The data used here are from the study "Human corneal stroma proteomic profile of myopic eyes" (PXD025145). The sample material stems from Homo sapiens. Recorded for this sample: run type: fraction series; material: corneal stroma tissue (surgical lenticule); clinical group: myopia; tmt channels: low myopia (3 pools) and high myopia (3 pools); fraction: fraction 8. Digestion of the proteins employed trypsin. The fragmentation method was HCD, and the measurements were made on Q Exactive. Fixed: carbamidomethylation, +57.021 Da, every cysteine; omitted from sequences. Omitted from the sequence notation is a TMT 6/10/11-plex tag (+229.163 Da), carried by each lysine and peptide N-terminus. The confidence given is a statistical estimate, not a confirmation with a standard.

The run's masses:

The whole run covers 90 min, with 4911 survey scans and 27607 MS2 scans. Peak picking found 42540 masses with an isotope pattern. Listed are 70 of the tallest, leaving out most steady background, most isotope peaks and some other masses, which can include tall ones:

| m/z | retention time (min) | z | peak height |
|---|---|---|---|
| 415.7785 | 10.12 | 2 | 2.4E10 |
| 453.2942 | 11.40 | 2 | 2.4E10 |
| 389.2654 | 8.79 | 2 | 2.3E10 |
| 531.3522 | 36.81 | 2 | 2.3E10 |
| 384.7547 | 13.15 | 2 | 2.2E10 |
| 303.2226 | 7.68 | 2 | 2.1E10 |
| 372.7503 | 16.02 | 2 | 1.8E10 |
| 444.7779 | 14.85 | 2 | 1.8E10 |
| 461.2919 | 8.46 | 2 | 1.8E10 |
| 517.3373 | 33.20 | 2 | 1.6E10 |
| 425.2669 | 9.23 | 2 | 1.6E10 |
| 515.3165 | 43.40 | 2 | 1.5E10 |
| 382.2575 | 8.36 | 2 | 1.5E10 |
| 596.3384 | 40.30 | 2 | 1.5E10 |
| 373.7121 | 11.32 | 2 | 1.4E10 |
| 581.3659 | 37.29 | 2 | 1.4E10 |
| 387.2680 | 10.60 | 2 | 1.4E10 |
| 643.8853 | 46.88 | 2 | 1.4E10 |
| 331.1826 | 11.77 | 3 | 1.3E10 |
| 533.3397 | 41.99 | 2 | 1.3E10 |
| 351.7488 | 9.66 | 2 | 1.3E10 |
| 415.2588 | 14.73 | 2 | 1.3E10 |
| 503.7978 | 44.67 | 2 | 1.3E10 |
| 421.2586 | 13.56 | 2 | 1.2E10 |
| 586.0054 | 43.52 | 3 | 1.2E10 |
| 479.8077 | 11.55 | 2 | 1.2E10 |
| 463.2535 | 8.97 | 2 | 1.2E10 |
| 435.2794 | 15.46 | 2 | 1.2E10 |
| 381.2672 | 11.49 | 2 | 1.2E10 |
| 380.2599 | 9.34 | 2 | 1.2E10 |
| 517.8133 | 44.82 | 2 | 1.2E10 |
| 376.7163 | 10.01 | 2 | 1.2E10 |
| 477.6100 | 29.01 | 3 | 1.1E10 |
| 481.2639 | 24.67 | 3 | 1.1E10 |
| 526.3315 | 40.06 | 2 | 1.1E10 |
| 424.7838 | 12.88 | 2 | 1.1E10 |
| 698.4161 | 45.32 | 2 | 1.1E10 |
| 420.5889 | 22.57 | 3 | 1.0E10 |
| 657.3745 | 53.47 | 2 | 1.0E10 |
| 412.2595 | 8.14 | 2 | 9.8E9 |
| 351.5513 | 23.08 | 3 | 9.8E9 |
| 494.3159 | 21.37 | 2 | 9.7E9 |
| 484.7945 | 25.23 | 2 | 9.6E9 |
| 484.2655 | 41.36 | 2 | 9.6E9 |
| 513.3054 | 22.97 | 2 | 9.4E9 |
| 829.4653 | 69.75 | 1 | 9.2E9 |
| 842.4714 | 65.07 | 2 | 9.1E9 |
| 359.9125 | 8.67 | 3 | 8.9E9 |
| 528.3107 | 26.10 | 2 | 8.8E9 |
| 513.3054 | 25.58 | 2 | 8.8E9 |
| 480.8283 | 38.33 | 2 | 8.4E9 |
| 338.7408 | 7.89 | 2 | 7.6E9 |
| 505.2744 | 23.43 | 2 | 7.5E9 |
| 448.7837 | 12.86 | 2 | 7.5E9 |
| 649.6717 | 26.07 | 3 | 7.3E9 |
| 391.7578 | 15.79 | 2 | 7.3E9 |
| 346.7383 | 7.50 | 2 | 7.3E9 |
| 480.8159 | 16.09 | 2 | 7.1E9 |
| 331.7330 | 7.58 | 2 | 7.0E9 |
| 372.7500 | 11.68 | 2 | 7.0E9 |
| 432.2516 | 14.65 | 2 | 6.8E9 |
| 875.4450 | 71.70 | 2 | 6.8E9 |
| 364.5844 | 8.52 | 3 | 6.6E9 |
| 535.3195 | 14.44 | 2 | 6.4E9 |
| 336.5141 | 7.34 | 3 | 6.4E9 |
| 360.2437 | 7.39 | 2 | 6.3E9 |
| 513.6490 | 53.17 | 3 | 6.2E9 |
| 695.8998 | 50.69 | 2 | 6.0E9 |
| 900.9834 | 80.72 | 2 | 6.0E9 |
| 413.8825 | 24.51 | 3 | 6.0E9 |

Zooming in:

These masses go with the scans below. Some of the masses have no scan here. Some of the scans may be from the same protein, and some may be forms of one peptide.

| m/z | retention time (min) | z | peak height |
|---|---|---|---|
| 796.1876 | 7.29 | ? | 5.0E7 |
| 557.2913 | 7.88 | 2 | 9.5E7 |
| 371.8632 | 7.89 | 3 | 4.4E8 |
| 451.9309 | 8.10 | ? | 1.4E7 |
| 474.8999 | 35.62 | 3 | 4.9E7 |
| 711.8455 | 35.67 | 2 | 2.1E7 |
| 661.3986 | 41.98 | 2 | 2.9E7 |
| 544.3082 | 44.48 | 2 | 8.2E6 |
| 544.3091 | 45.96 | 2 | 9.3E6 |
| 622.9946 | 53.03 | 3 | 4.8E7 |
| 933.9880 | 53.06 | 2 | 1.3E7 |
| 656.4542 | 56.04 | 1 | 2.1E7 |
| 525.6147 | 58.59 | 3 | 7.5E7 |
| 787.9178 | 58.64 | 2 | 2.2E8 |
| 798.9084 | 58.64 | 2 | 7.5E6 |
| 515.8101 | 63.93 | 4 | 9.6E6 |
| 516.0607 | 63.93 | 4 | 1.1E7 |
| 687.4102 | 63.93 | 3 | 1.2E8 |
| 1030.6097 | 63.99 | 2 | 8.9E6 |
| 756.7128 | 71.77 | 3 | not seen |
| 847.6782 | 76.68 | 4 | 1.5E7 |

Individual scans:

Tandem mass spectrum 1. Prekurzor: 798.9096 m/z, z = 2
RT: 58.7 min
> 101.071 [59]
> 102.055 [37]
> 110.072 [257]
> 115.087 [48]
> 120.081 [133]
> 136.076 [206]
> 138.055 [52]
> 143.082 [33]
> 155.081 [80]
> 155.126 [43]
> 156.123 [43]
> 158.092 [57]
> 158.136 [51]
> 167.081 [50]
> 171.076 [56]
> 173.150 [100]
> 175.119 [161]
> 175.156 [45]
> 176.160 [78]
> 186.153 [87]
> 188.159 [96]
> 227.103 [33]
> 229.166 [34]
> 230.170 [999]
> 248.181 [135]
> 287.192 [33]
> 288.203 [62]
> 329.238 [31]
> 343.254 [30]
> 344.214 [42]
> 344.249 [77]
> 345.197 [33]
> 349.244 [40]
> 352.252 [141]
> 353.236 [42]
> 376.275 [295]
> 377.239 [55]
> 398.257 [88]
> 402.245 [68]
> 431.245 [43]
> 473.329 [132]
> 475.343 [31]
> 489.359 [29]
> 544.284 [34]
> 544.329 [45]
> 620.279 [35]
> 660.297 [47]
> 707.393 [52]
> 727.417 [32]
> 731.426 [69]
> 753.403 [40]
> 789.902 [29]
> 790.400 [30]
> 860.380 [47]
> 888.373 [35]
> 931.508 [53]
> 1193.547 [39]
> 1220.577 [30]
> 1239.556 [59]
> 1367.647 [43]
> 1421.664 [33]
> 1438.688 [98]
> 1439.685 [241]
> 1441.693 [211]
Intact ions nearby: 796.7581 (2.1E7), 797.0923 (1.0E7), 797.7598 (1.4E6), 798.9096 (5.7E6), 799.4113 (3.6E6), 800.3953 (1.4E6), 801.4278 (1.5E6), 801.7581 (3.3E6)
Peak annotations:
tag ion 230.170
y1 376.275
F immonium 120.081
b1 377.239
y6 931.508
a5 860.380
a1 349.244
E immonium 102.055
b5 888.373
y2 475.343
p-NH3^2 790.400
y8 1220.577
p-H2O^2 789.902
Possible sequences:
1. FCEAEFSVK and a sodium ion in place of a proton (+21.982 Da), position not fixed by the fragments (confidence 0.40)
From: Extracellular matrix protein 1 (ECM1, Q16610), if the peptide is right

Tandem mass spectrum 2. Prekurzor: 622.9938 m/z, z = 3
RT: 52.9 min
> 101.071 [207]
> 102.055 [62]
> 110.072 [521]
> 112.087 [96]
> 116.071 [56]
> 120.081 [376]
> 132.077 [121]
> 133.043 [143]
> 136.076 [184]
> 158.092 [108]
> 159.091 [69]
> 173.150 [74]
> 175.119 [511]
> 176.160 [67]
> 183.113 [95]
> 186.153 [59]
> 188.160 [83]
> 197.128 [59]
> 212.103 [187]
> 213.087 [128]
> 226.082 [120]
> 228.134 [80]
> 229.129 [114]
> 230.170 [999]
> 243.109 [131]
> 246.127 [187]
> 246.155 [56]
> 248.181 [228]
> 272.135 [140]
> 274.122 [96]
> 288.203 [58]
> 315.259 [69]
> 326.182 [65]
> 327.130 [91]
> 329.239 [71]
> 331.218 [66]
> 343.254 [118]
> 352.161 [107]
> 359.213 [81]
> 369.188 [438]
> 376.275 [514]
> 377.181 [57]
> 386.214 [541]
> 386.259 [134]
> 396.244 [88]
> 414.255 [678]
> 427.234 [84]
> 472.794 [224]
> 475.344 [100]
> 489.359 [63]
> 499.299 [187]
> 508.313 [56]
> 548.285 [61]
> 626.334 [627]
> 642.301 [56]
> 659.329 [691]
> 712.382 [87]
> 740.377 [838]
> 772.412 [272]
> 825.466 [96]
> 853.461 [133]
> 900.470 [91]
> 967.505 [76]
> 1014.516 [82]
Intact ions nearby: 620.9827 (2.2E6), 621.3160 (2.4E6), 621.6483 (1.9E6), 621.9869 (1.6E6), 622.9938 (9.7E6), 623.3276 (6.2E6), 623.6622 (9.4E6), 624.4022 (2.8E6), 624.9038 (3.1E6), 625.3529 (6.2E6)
Peak annotations:
tag ion 230.170
b5 740.377
y5 659.329
b2 414.255
b4 626.334
y3 386.214
y1 175.119
y3-NH3 369.188
y6 772.412
Q immonium 101.071
int PN 212.103
y4 499.299
int IC-CO 246.127
C(cam) immonium 133.043
y2-NH3 272.135
a2 386.259
b6 853.461
int NQ 243.109
int PD 213.087
y1-NH3 158.092
R-NH3 immonium 112.087
a6 825.466
int IC 274.122
y7 900.470
int PDN 327.130
b2-H2O 396.244
a5 712.382
y8 1014.516
int NL 228.134
b7 967.505
y5-NH3 642.301
Possible sequences:
1. PSPDNLNQICLPNR (confidence 0.99)
From: Extracellular matrix protein 1 (ECM1, Q16610)

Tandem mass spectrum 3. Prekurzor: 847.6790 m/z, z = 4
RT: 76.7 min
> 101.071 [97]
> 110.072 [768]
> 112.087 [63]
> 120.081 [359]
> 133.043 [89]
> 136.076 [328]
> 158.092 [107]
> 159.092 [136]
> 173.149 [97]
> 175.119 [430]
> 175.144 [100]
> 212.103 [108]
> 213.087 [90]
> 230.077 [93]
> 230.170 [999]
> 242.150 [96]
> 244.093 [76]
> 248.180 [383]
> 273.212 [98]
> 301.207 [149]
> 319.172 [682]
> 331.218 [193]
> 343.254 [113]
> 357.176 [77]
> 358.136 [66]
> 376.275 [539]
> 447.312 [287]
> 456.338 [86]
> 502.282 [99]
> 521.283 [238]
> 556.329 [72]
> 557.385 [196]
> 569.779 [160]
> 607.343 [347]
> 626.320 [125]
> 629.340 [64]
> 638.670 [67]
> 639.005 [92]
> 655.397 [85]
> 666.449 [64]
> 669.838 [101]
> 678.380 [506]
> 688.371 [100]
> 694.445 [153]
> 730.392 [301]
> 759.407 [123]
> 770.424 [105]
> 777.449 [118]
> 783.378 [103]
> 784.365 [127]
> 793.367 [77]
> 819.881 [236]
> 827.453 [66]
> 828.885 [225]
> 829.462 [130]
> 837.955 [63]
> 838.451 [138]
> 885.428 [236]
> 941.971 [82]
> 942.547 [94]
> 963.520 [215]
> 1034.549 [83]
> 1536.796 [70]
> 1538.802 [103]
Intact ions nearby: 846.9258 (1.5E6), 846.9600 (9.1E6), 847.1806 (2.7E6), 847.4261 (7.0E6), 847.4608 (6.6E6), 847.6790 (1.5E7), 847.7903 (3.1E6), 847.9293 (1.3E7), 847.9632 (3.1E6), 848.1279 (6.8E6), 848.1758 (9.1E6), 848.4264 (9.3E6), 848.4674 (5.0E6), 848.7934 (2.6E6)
Peak annotations:
tag ion 230.170
H immonium 110.072
y1 376.275
y4 678.380
y3 607.343
y2 447.312
b14-H2O^2 819.881
b15^2 885.428
b14^2 828.885
y7 963.520
b1 331.218
b9^2 569.779
b13-H2O^2 784.365
b10^2 626.320
y5 777.449
b6 770.424
b11^2 669.838
Q immonium 101.071
int AVA 242.150
C(cam) immonium 133.043
b5 655.397
y8 1034.549
b16^2 941.971
int LQD 357.176
b13^2 793.367
b4 556.329
int QDN 358.136
Possible sequences:
1. TPGAVN[+0.9840]ACHLSCSALLQDNIADAVACAK with an M+1 precursor (confidence 0.90)
From: Lysozyme C (LYZ, P61626)

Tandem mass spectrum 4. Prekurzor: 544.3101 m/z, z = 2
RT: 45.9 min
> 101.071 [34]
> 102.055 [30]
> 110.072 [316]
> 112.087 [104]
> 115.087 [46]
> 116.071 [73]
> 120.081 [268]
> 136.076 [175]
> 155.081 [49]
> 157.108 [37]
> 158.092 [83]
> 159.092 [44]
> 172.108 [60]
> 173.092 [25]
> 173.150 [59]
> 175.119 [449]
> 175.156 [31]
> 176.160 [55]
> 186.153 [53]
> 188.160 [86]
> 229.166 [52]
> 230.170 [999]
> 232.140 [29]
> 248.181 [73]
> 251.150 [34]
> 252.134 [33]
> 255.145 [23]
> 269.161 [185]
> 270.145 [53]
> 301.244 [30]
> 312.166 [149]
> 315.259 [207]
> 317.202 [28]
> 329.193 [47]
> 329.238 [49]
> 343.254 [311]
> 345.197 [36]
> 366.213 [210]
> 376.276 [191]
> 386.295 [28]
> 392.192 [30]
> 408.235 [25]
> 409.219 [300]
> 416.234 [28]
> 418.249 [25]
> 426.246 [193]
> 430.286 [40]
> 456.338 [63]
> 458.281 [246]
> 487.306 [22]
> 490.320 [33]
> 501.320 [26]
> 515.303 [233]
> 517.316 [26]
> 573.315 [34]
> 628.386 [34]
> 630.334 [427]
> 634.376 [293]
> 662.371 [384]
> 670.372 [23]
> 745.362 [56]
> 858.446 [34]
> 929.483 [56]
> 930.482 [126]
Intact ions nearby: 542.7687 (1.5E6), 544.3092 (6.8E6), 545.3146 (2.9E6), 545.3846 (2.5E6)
Peak annotations:
tag ion 230.170
y1 175.119
y6 630.334
b4 662.371
b1 343.254
y4-NH3 409.219
a4 634.376
F immonium 120.081
b2 458.281
b3 515.303
a1 315.259
y4 426.246
y3-NH3 312.166
R-NH3 immonium 112.087
y1-NH3 158.092
y7 745.362
int PG 155.081
y3 329.193
a2 430.286
y1-H2O 157.108
y5 573.315
int PPG 252.134
y2 232.140
y4-H2O 408.235
a3 487.306
Possible sequences:
1. LDGFPPGR (confidence 0.99)
From: Extracellular matrix protein 1 (ECM1, Q16610)

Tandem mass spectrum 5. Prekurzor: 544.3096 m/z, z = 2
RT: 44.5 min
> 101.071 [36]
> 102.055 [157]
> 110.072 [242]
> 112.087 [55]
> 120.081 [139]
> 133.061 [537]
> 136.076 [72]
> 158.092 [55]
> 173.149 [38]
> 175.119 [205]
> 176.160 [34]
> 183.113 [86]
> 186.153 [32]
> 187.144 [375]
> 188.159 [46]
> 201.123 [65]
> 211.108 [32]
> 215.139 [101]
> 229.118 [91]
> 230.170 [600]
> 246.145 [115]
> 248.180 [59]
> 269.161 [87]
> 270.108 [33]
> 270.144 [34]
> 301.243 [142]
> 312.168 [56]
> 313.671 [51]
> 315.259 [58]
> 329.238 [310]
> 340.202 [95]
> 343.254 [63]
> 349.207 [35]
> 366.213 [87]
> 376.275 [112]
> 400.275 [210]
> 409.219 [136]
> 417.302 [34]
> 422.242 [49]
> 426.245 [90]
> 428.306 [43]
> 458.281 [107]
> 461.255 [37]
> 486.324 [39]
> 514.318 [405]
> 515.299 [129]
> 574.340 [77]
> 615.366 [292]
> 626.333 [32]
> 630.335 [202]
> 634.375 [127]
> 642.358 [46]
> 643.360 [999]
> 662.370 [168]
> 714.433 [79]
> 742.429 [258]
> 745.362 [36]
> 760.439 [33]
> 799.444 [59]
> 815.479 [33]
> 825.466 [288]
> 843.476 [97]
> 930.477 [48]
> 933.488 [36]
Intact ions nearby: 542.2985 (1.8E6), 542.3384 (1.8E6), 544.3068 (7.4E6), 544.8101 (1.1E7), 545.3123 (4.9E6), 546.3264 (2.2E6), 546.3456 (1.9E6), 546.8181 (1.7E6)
The same precursor as scan 4. Recurring here: that scan's b1, b2, b3, b4, y1, y4, y6 and y7.
Peak annotations:
tag ion 230.170
y1 175.119
y6 630.335
b4 662.370
F immonium 120.081
y4-NH3 409.219
b3 515.299
a4 634.375
b2 458.281
y4 426.245
b1 343.254
a1 315.259
y3-NH3 312.168
y1-NH3 158.092
R-NH3 immonium 112.087
y7 745.362
Possible sequences:
1. LDGFPPGR (confidence 0.98)
From: Extracellular matrix protein 1 (ECM1, Q16610)

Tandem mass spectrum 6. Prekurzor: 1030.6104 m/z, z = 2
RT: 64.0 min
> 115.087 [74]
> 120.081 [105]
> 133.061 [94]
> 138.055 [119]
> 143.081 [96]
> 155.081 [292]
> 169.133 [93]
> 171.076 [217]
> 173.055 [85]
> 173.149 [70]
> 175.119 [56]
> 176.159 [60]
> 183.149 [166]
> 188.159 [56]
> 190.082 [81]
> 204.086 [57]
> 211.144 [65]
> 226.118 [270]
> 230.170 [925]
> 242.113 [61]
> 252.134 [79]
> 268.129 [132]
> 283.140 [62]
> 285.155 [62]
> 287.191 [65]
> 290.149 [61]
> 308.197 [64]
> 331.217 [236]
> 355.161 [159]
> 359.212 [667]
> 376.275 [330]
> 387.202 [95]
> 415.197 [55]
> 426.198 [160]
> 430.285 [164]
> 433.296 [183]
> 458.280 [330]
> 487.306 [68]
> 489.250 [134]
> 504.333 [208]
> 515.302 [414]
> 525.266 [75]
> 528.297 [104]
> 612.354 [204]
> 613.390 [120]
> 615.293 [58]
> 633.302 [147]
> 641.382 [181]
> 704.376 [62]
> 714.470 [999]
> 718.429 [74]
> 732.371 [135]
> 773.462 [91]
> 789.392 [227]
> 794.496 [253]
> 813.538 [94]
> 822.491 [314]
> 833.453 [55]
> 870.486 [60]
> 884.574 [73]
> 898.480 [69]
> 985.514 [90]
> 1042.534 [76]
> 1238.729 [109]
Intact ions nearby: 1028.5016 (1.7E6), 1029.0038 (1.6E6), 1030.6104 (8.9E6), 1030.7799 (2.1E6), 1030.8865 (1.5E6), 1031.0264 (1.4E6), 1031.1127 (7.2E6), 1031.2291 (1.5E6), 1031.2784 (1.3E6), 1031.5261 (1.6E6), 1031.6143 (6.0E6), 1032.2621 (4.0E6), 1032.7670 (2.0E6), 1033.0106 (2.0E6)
Peak annotations:
y4 714.470
tag ion 230.170
b1 359.212
b3 515.302
y1 376.275
b2 458.280
b6 822.491
int GP 155.081
int PQ 226.118
a6 794.496
a1 331.217
y2 504.333
b4 612.354
int PL-CO 183.149
a2 430.285
int PQEA 426.198
int PQE 355.161
y9 1238.729
y5 813.538
y12^2 773.462
int GPP 252.134
int PQEAV 525.266
y6 884.574
a3 487.306
int PL 211.144
int PPL 308.197
Possible sequences:
1. EVGPPLPQEAVPLQK (confidence 0.99)
From: Extracellular matrix protein 1 (ECM1, Q16610)

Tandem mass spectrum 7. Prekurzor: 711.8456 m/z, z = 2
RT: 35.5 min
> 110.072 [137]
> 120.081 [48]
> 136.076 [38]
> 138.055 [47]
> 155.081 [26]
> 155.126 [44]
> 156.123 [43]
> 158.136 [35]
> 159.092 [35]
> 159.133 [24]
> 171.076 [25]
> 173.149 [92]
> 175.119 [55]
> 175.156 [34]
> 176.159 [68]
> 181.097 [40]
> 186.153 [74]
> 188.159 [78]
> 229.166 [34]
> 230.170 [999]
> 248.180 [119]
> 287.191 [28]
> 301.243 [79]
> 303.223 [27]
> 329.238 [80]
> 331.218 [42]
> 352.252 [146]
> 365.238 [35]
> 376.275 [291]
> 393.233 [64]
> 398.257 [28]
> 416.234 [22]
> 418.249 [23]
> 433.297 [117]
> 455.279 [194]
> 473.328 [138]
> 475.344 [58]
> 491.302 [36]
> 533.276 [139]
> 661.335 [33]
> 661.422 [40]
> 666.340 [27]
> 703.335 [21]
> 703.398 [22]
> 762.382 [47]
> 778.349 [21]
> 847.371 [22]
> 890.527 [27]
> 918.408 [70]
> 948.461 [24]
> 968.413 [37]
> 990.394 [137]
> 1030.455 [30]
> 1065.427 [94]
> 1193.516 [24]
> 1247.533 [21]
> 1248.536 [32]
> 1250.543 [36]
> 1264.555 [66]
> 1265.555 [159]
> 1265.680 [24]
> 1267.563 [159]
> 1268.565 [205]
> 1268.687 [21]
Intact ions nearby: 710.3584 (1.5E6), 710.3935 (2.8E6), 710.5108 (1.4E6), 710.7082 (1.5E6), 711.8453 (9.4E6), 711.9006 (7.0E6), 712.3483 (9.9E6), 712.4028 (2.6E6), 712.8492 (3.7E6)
Peak annotations:
tag ion 230.170
y1 376.275
b5 990.394
y2 433.297
b1 393.233
Y immonium 136.076
a1 365.238
W immonium 159.092
y6 1030.455
y4-H2O 666.340
p-NH3^2 703.335
Possible sequences:
1. YWCNDGK with a sodium ion in place of a proton (+21.982 Da) (unlocalised) (confidence 0.90)
From: Lysozyme C (LYZ, P61626)

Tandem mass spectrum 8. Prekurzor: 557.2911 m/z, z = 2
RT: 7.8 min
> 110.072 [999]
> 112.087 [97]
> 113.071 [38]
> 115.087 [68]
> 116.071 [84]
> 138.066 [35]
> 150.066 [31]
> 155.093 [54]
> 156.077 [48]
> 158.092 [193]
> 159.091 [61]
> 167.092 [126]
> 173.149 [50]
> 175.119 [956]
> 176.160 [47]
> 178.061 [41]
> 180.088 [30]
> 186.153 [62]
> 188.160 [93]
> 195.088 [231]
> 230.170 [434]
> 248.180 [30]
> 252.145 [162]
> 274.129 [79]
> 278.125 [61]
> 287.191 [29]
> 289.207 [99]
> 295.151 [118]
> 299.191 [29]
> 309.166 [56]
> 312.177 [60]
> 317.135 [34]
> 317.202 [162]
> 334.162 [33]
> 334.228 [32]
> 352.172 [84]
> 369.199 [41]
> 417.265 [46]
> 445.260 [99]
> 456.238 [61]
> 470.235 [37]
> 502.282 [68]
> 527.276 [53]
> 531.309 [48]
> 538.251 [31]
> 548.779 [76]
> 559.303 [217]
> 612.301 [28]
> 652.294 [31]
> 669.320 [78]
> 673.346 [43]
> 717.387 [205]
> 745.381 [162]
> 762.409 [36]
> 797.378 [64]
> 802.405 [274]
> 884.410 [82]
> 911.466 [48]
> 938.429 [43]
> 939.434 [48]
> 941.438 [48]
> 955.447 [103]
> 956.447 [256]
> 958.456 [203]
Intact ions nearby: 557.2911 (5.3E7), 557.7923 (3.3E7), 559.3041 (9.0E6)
Peak annotations:
H immonium 110.072
y1 175.119
tag ion 230.170
b6 802.405
int GH 195.088
b4 559.303
a5 717.387
y1-NH3 158.092
b5 745.381
b1 317.202
int GH-CO 167.092
y2-NH3 295.151
b2 445.260
a1 289.207
R-NH3 immonium 112.087
y3-NH3 352.172
y6 669.320
p-NH3^2 548.779
b3 502.282
y7 797.378
W immonium 159.091
y2 312.177
a4 531.309
a2 417.265
y3 369.199
b7^2 470.235
y4-NH3 538.251
y6-NH3 652.294
y5 612.301
Possible sequences:
1. SQGGWGHR (confidence 0.99)
From: Extracellular matrix protein 1 (ECM1, Q16610)

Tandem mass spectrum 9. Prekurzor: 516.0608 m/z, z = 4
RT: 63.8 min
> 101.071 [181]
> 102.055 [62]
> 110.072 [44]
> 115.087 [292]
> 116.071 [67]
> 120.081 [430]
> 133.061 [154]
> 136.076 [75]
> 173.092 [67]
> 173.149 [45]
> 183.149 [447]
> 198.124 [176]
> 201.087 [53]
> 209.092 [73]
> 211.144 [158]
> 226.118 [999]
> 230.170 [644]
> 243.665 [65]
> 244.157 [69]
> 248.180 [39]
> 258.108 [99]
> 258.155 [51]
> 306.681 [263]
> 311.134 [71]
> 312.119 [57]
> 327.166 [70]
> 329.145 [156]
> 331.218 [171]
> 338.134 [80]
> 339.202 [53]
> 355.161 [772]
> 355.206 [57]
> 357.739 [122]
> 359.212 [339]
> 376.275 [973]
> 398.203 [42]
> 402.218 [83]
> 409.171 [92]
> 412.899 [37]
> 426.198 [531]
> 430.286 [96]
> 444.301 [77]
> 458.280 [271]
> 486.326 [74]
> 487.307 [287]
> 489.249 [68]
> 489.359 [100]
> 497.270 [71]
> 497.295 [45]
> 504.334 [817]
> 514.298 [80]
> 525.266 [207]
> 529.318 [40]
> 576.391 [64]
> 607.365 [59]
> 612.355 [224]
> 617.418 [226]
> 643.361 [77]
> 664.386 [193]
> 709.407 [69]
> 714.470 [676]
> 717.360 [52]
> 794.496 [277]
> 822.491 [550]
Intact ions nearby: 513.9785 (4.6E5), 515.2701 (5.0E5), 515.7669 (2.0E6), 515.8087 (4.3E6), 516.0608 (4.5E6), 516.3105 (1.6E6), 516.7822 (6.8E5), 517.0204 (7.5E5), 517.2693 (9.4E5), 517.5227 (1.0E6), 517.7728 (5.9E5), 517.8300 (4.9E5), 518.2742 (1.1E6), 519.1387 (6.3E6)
Peak annotations:
y1 376.275
y2 504.334
int PQE 355.161
y4 714.470
tag ion 230.170
b6 822.491
int PQEA 426.198
b1 359.212
a3 487.307
a6 794.496
b2 458.280
y3 617.418
b4 612.355
int PQEAV 525.266
Q immonium 101.071
a1 331.218
int QEA 329.145
y4^2 357.739
a2 430.286
y2-H2O 486.326
int QEA-H2O 311.134
y2-NH3^2 244.157
b5 709.407
E immonium 102.055
int LPQ 339.202
b3-H2O 497.295
Possible sequences:
1. EVGPPLPQEAVPLQK with an M+1 precursor (confidence 0.99)
From: Extracellular matrix protein 1 (ECM1, Q16610)

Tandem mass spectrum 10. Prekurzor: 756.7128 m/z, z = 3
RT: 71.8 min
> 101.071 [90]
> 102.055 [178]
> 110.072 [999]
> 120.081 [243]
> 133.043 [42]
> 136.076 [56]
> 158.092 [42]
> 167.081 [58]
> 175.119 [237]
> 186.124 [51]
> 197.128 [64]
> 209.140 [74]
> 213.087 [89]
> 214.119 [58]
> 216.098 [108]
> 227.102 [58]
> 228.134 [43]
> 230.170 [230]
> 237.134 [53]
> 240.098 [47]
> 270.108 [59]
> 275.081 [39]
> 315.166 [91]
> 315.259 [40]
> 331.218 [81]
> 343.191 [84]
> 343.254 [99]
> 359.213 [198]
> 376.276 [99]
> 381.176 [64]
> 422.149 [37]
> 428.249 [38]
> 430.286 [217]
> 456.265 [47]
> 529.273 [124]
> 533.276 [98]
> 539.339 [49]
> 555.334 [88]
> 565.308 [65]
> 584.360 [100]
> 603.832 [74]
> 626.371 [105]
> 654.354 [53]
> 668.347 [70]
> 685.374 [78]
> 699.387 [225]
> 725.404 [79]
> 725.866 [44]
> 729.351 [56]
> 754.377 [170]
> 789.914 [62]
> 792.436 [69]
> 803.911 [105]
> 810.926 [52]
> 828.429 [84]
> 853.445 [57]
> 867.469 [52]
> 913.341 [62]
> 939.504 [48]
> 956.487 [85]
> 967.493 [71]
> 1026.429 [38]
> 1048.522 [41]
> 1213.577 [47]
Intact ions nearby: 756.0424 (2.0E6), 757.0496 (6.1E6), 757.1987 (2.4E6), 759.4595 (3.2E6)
Peak annotations:
F immonium 120.081
y1 175.119
tag ion 230.170
b5 699.387
b2 430.286
E immonium 102.055
b4 584.360
b1 343.254
Q immonium 101.071
b7 956.487
b6 828.429
y6 792.436
y4 565.308
int PGD 270.108
Y immonium 136.076
y7 939.504
y9 1213.577
y1-NH3 158.092
C(cam) immonium 133.043
a1 315.259
int NCF 422.149
Possible sequences:
1. LSPGDEQVNCFNINYLR (confidence 0.99)
From: Extracellular matrix protein 1 (ECM1, Q16610)

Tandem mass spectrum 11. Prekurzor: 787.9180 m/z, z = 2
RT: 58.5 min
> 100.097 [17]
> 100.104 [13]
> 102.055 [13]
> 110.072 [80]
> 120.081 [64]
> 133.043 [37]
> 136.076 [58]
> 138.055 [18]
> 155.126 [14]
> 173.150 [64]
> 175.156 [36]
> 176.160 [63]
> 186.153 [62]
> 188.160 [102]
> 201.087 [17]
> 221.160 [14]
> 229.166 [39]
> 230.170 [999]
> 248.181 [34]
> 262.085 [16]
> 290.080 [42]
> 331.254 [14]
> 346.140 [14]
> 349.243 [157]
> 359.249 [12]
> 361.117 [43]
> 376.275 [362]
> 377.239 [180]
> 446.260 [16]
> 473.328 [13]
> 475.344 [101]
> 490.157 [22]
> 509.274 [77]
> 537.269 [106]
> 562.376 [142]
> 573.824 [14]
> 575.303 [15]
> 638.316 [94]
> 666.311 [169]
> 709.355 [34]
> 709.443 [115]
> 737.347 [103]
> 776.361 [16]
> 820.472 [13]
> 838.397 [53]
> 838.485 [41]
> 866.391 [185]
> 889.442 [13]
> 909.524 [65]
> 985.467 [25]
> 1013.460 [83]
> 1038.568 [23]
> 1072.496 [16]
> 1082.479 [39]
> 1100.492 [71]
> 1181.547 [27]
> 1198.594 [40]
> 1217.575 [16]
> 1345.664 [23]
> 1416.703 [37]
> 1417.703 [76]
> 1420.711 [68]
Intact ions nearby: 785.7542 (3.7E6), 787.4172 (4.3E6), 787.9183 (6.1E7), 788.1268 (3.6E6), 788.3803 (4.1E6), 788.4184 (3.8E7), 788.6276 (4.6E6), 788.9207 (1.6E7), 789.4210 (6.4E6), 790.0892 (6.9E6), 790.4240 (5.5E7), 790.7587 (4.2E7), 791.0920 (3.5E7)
Peak annotations:
tag ion 230.170
y1 376.275
b5 866.391
b1 377.239
b3 666.311
a1 349.243
y3 562.376
y4 709.443
b2 537.269
b4 737.347
y2 475.344
a3 638.316
b6 1013.460
a2 509.274
b7 1100.492
y6 909.524
F immonium 120.081
a5 838.397
int CEA 361.117
int CE 290.080
y5 838.485
y8 1198.594
b7-H2O 1082.479
C(cam) immonium 133.043
a4 709.355
b8-H2O 1181.547
a6 985.467
y7 1038.568
int CEAE 490.157
int EA 201.087
y6-H2O^2 446.260
int CE-CO 262.085
a7 1072.496
y5-H2O 820.472
E immonium 102.055
y1-NH3 359.249
Possible sequences:
1. FCEAEFSVK (confidence 0.99)
From: Extracellular matrix protein 1 (ECM1, Q16610)

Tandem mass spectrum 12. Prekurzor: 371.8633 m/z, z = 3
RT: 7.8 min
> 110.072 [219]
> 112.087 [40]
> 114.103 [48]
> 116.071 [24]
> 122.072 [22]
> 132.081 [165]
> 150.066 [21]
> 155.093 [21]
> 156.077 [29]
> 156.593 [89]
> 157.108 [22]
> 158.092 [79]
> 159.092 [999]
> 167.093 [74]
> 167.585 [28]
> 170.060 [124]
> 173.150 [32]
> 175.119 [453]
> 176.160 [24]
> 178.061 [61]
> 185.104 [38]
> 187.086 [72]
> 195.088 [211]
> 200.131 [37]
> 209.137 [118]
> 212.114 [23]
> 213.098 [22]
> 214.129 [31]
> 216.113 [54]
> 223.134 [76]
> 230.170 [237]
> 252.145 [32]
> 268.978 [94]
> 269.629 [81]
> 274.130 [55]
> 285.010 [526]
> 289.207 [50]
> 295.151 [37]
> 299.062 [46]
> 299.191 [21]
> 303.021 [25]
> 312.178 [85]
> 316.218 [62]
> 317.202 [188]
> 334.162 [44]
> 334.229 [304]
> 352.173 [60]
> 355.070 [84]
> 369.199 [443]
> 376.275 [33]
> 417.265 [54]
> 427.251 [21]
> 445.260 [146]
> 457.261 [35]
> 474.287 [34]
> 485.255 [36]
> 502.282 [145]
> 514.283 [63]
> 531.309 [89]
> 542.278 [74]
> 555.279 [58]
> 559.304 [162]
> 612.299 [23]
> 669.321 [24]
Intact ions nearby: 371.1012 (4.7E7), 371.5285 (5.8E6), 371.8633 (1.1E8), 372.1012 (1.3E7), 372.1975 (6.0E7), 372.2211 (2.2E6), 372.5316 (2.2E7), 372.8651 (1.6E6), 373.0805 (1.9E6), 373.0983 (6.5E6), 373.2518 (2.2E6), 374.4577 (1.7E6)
Same neutral mass as scan 8, in a different charge state and at about the same time. Recurring here: that scan's b2, b3, b4, y1, y2, y3, y5 and y6.
Peak annotations:
W immonium 159.092
y1 175.119
y3 369.199
tag ion 230.170
H immonium 110.072
int GH 195.088
b1 317.202
b4 559.304
b2 445.260
b3 502.282
a4 531.309
y2^2 156.593
y2 312.178
y4-NH3^2 269.629
y1-NH3 158.092
int GH-CO 167.093
b4-NH3 542.278
y3-NH3 352.173
y4 555.279
a2 417.265
a1 289.207
R-NH3 immonium 112.087
y3^2 185.104
y2-NH3 295.151
b3-NH3 485.255
a3 474.287
y6 669.321
y5 612.299
y1-H2O 157.108
b2-H2O 427.251
Possible sequences:
1. SQGGWGHR (confidence 0.99)
From: Extracellular matrix protein 1 (ECM1, Q16610)

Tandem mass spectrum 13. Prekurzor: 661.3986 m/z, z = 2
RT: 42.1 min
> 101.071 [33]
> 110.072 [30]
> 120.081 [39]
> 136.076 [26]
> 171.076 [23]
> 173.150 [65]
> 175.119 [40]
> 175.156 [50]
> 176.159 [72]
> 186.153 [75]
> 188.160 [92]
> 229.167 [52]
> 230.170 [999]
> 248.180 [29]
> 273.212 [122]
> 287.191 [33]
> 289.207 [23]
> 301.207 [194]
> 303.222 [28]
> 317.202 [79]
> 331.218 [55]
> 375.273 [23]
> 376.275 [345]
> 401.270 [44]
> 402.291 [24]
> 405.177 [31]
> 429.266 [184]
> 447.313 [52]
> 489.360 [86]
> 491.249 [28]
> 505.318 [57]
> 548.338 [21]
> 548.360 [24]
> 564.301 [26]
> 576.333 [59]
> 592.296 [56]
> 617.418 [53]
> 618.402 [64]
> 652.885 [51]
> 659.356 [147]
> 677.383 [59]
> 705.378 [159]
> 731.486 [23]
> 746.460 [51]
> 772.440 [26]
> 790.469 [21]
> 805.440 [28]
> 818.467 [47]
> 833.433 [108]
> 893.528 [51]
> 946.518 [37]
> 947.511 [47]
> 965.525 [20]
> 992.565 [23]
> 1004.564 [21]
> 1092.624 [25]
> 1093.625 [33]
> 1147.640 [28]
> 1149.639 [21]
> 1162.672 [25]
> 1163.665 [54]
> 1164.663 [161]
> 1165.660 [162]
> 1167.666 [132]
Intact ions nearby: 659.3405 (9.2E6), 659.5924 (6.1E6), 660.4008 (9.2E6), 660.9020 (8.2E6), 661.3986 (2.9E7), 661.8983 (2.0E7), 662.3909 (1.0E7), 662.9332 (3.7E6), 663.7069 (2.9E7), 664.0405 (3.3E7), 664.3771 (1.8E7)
Peak annotations:
tag ion 230.170
y1 376.275
b1 301.207
b2 429.266
b4 705.378
a1 273.212
b5 833.433
y2 489.360
b3 576.333
a4 677.383
y3 617.418
y5 893.528
y4 746.460
p-NH3^2 652.885
a2 401.270
F immonium 120.081
b6 946.518
Q immonium 101.071
int QFE 405.177
a5 805.440
a3 548.338
y6-NH3 1004.564
Possible sequences:
1. AQFEQLK (confidence 0.98)
From: Plectin (PLEC, Q15149)

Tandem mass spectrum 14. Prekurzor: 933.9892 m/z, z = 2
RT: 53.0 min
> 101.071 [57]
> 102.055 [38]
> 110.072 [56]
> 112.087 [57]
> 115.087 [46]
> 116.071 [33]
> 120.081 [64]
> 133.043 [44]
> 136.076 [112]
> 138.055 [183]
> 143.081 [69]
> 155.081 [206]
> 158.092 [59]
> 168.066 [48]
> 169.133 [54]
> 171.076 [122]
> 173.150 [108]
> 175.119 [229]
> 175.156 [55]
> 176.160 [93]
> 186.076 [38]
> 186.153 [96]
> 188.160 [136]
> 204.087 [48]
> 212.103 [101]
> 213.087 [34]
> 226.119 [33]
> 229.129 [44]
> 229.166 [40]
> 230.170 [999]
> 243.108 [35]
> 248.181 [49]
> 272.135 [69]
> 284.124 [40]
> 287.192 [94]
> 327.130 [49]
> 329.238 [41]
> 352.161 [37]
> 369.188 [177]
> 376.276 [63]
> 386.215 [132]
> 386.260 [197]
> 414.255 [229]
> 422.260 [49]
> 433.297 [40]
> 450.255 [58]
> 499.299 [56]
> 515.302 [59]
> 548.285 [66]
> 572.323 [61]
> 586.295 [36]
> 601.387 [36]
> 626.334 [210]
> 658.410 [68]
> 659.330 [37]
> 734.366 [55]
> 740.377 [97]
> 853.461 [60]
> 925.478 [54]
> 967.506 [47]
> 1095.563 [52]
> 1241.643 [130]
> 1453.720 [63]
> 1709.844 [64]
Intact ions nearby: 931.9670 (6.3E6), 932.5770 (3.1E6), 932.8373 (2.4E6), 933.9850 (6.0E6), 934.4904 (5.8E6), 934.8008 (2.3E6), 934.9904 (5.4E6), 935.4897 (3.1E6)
The same neutral mass as scan 2, at another charge and at about the same time. Recurring here: scan 2's b4, b5, b6, b7, y1, y3, y4 and y5.
Peak annotations:
tag ion 230.170
y1 175.119
b2 414.255
b4 626.334
a2 386.260
y3-NH3 369.188
y3 386.215
y10 1241.643
b5 740.377
y2-NH3 272.135
y12 1453.720
b6 853.461
y1-NH3 158.092
R-NH3 immonium 112.087
Q immonium 101.071
y4 499.299
p-NH3^2 925.478
b8 1095.563
int PDN 327.130
b7 967.506
C(cam) immonium 133.043
y5 659.330
Possible sequences:
1. PSPDNLNQICLPNR (confidence 0.99)
From: Extracellular matrix protein 1 (ECM1, Q16610)

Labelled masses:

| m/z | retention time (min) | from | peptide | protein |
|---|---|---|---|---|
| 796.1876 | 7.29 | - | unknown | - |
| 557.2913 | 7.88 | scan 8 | SQGGWGHR | ECM1 |
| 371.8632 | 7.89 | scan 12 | SQGGWGHR | ECM1 |
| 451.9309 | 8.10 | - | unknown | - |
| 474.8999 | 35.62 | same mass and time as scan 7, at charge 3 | YWCNDGK and a sodium ion in place of a proton (+21.982 Da), position not fixed by the fragments | LYZ |
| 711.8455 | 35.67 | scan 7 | YWCNDGK + a sodium ion in place of a proton (+21.982 Da) (site open) | LYZ |
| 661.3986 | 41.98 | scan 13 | AQFEQLK | PLEC |
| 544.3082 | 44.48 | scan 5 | LDGFPPGR | ECM1 |
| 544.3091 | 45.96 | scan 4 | LDGFPPGR | ECM1 |
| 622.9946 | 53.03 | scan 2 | PSPDNLNQICLPNR | ECM1 |
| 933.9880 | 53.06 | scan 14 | PSPDNLNQICLPNR | ECM1 |
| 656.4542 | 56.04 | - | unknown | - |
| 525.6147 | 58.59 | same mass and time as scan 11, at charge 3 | FCEAEFSVK | ECM1 |
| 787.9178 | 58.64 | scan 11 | FCEAEFSVK | ECM1 |
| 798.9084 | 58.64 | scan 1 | FCEAEFSVK + a sodium ion in place of a proton (+21.982 Da) (site open) (only a guess) | ECM1, if the peptide is right |
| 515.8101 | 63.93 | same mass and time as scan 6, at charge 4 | EVGPPLPQEAVPLQK | ECM1 |
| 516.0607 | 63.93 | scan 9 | EVGPPLPQEAVPLQK with an M+1 precursor | ECM1 |
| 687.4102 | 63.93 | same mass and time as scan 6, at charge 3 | EVGPPLPQEAVPLQK | ECM1 |
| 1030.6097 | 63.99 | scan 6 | EVGPPLPQEAVPLQK | ECM1 |
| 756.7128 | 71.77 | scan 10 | LSPGDEQVNCFNINYLR | ECM1 |
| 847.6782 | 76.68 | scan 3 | TPGAVN[+0.9840]ACHLSCSALLQDNIADAVACAK with an M+1 precursor | LYZ |

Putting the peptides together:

- Scans 2, 4, 5, 6, 8, 9, 10, 11, 12 and 14: 6 peptides of Extracellular matrix protein 1 (ECM1, Q16610). These scans cover residues 101-115, 156-185, 244-252 and 489-505 of its 540 residues. Scan 1 may belong here too.
- Scans 3 and 7: 2 peptides of Lysozyme C (LYZ, P61626). These scans cover residues 81-115 of its 148 residues.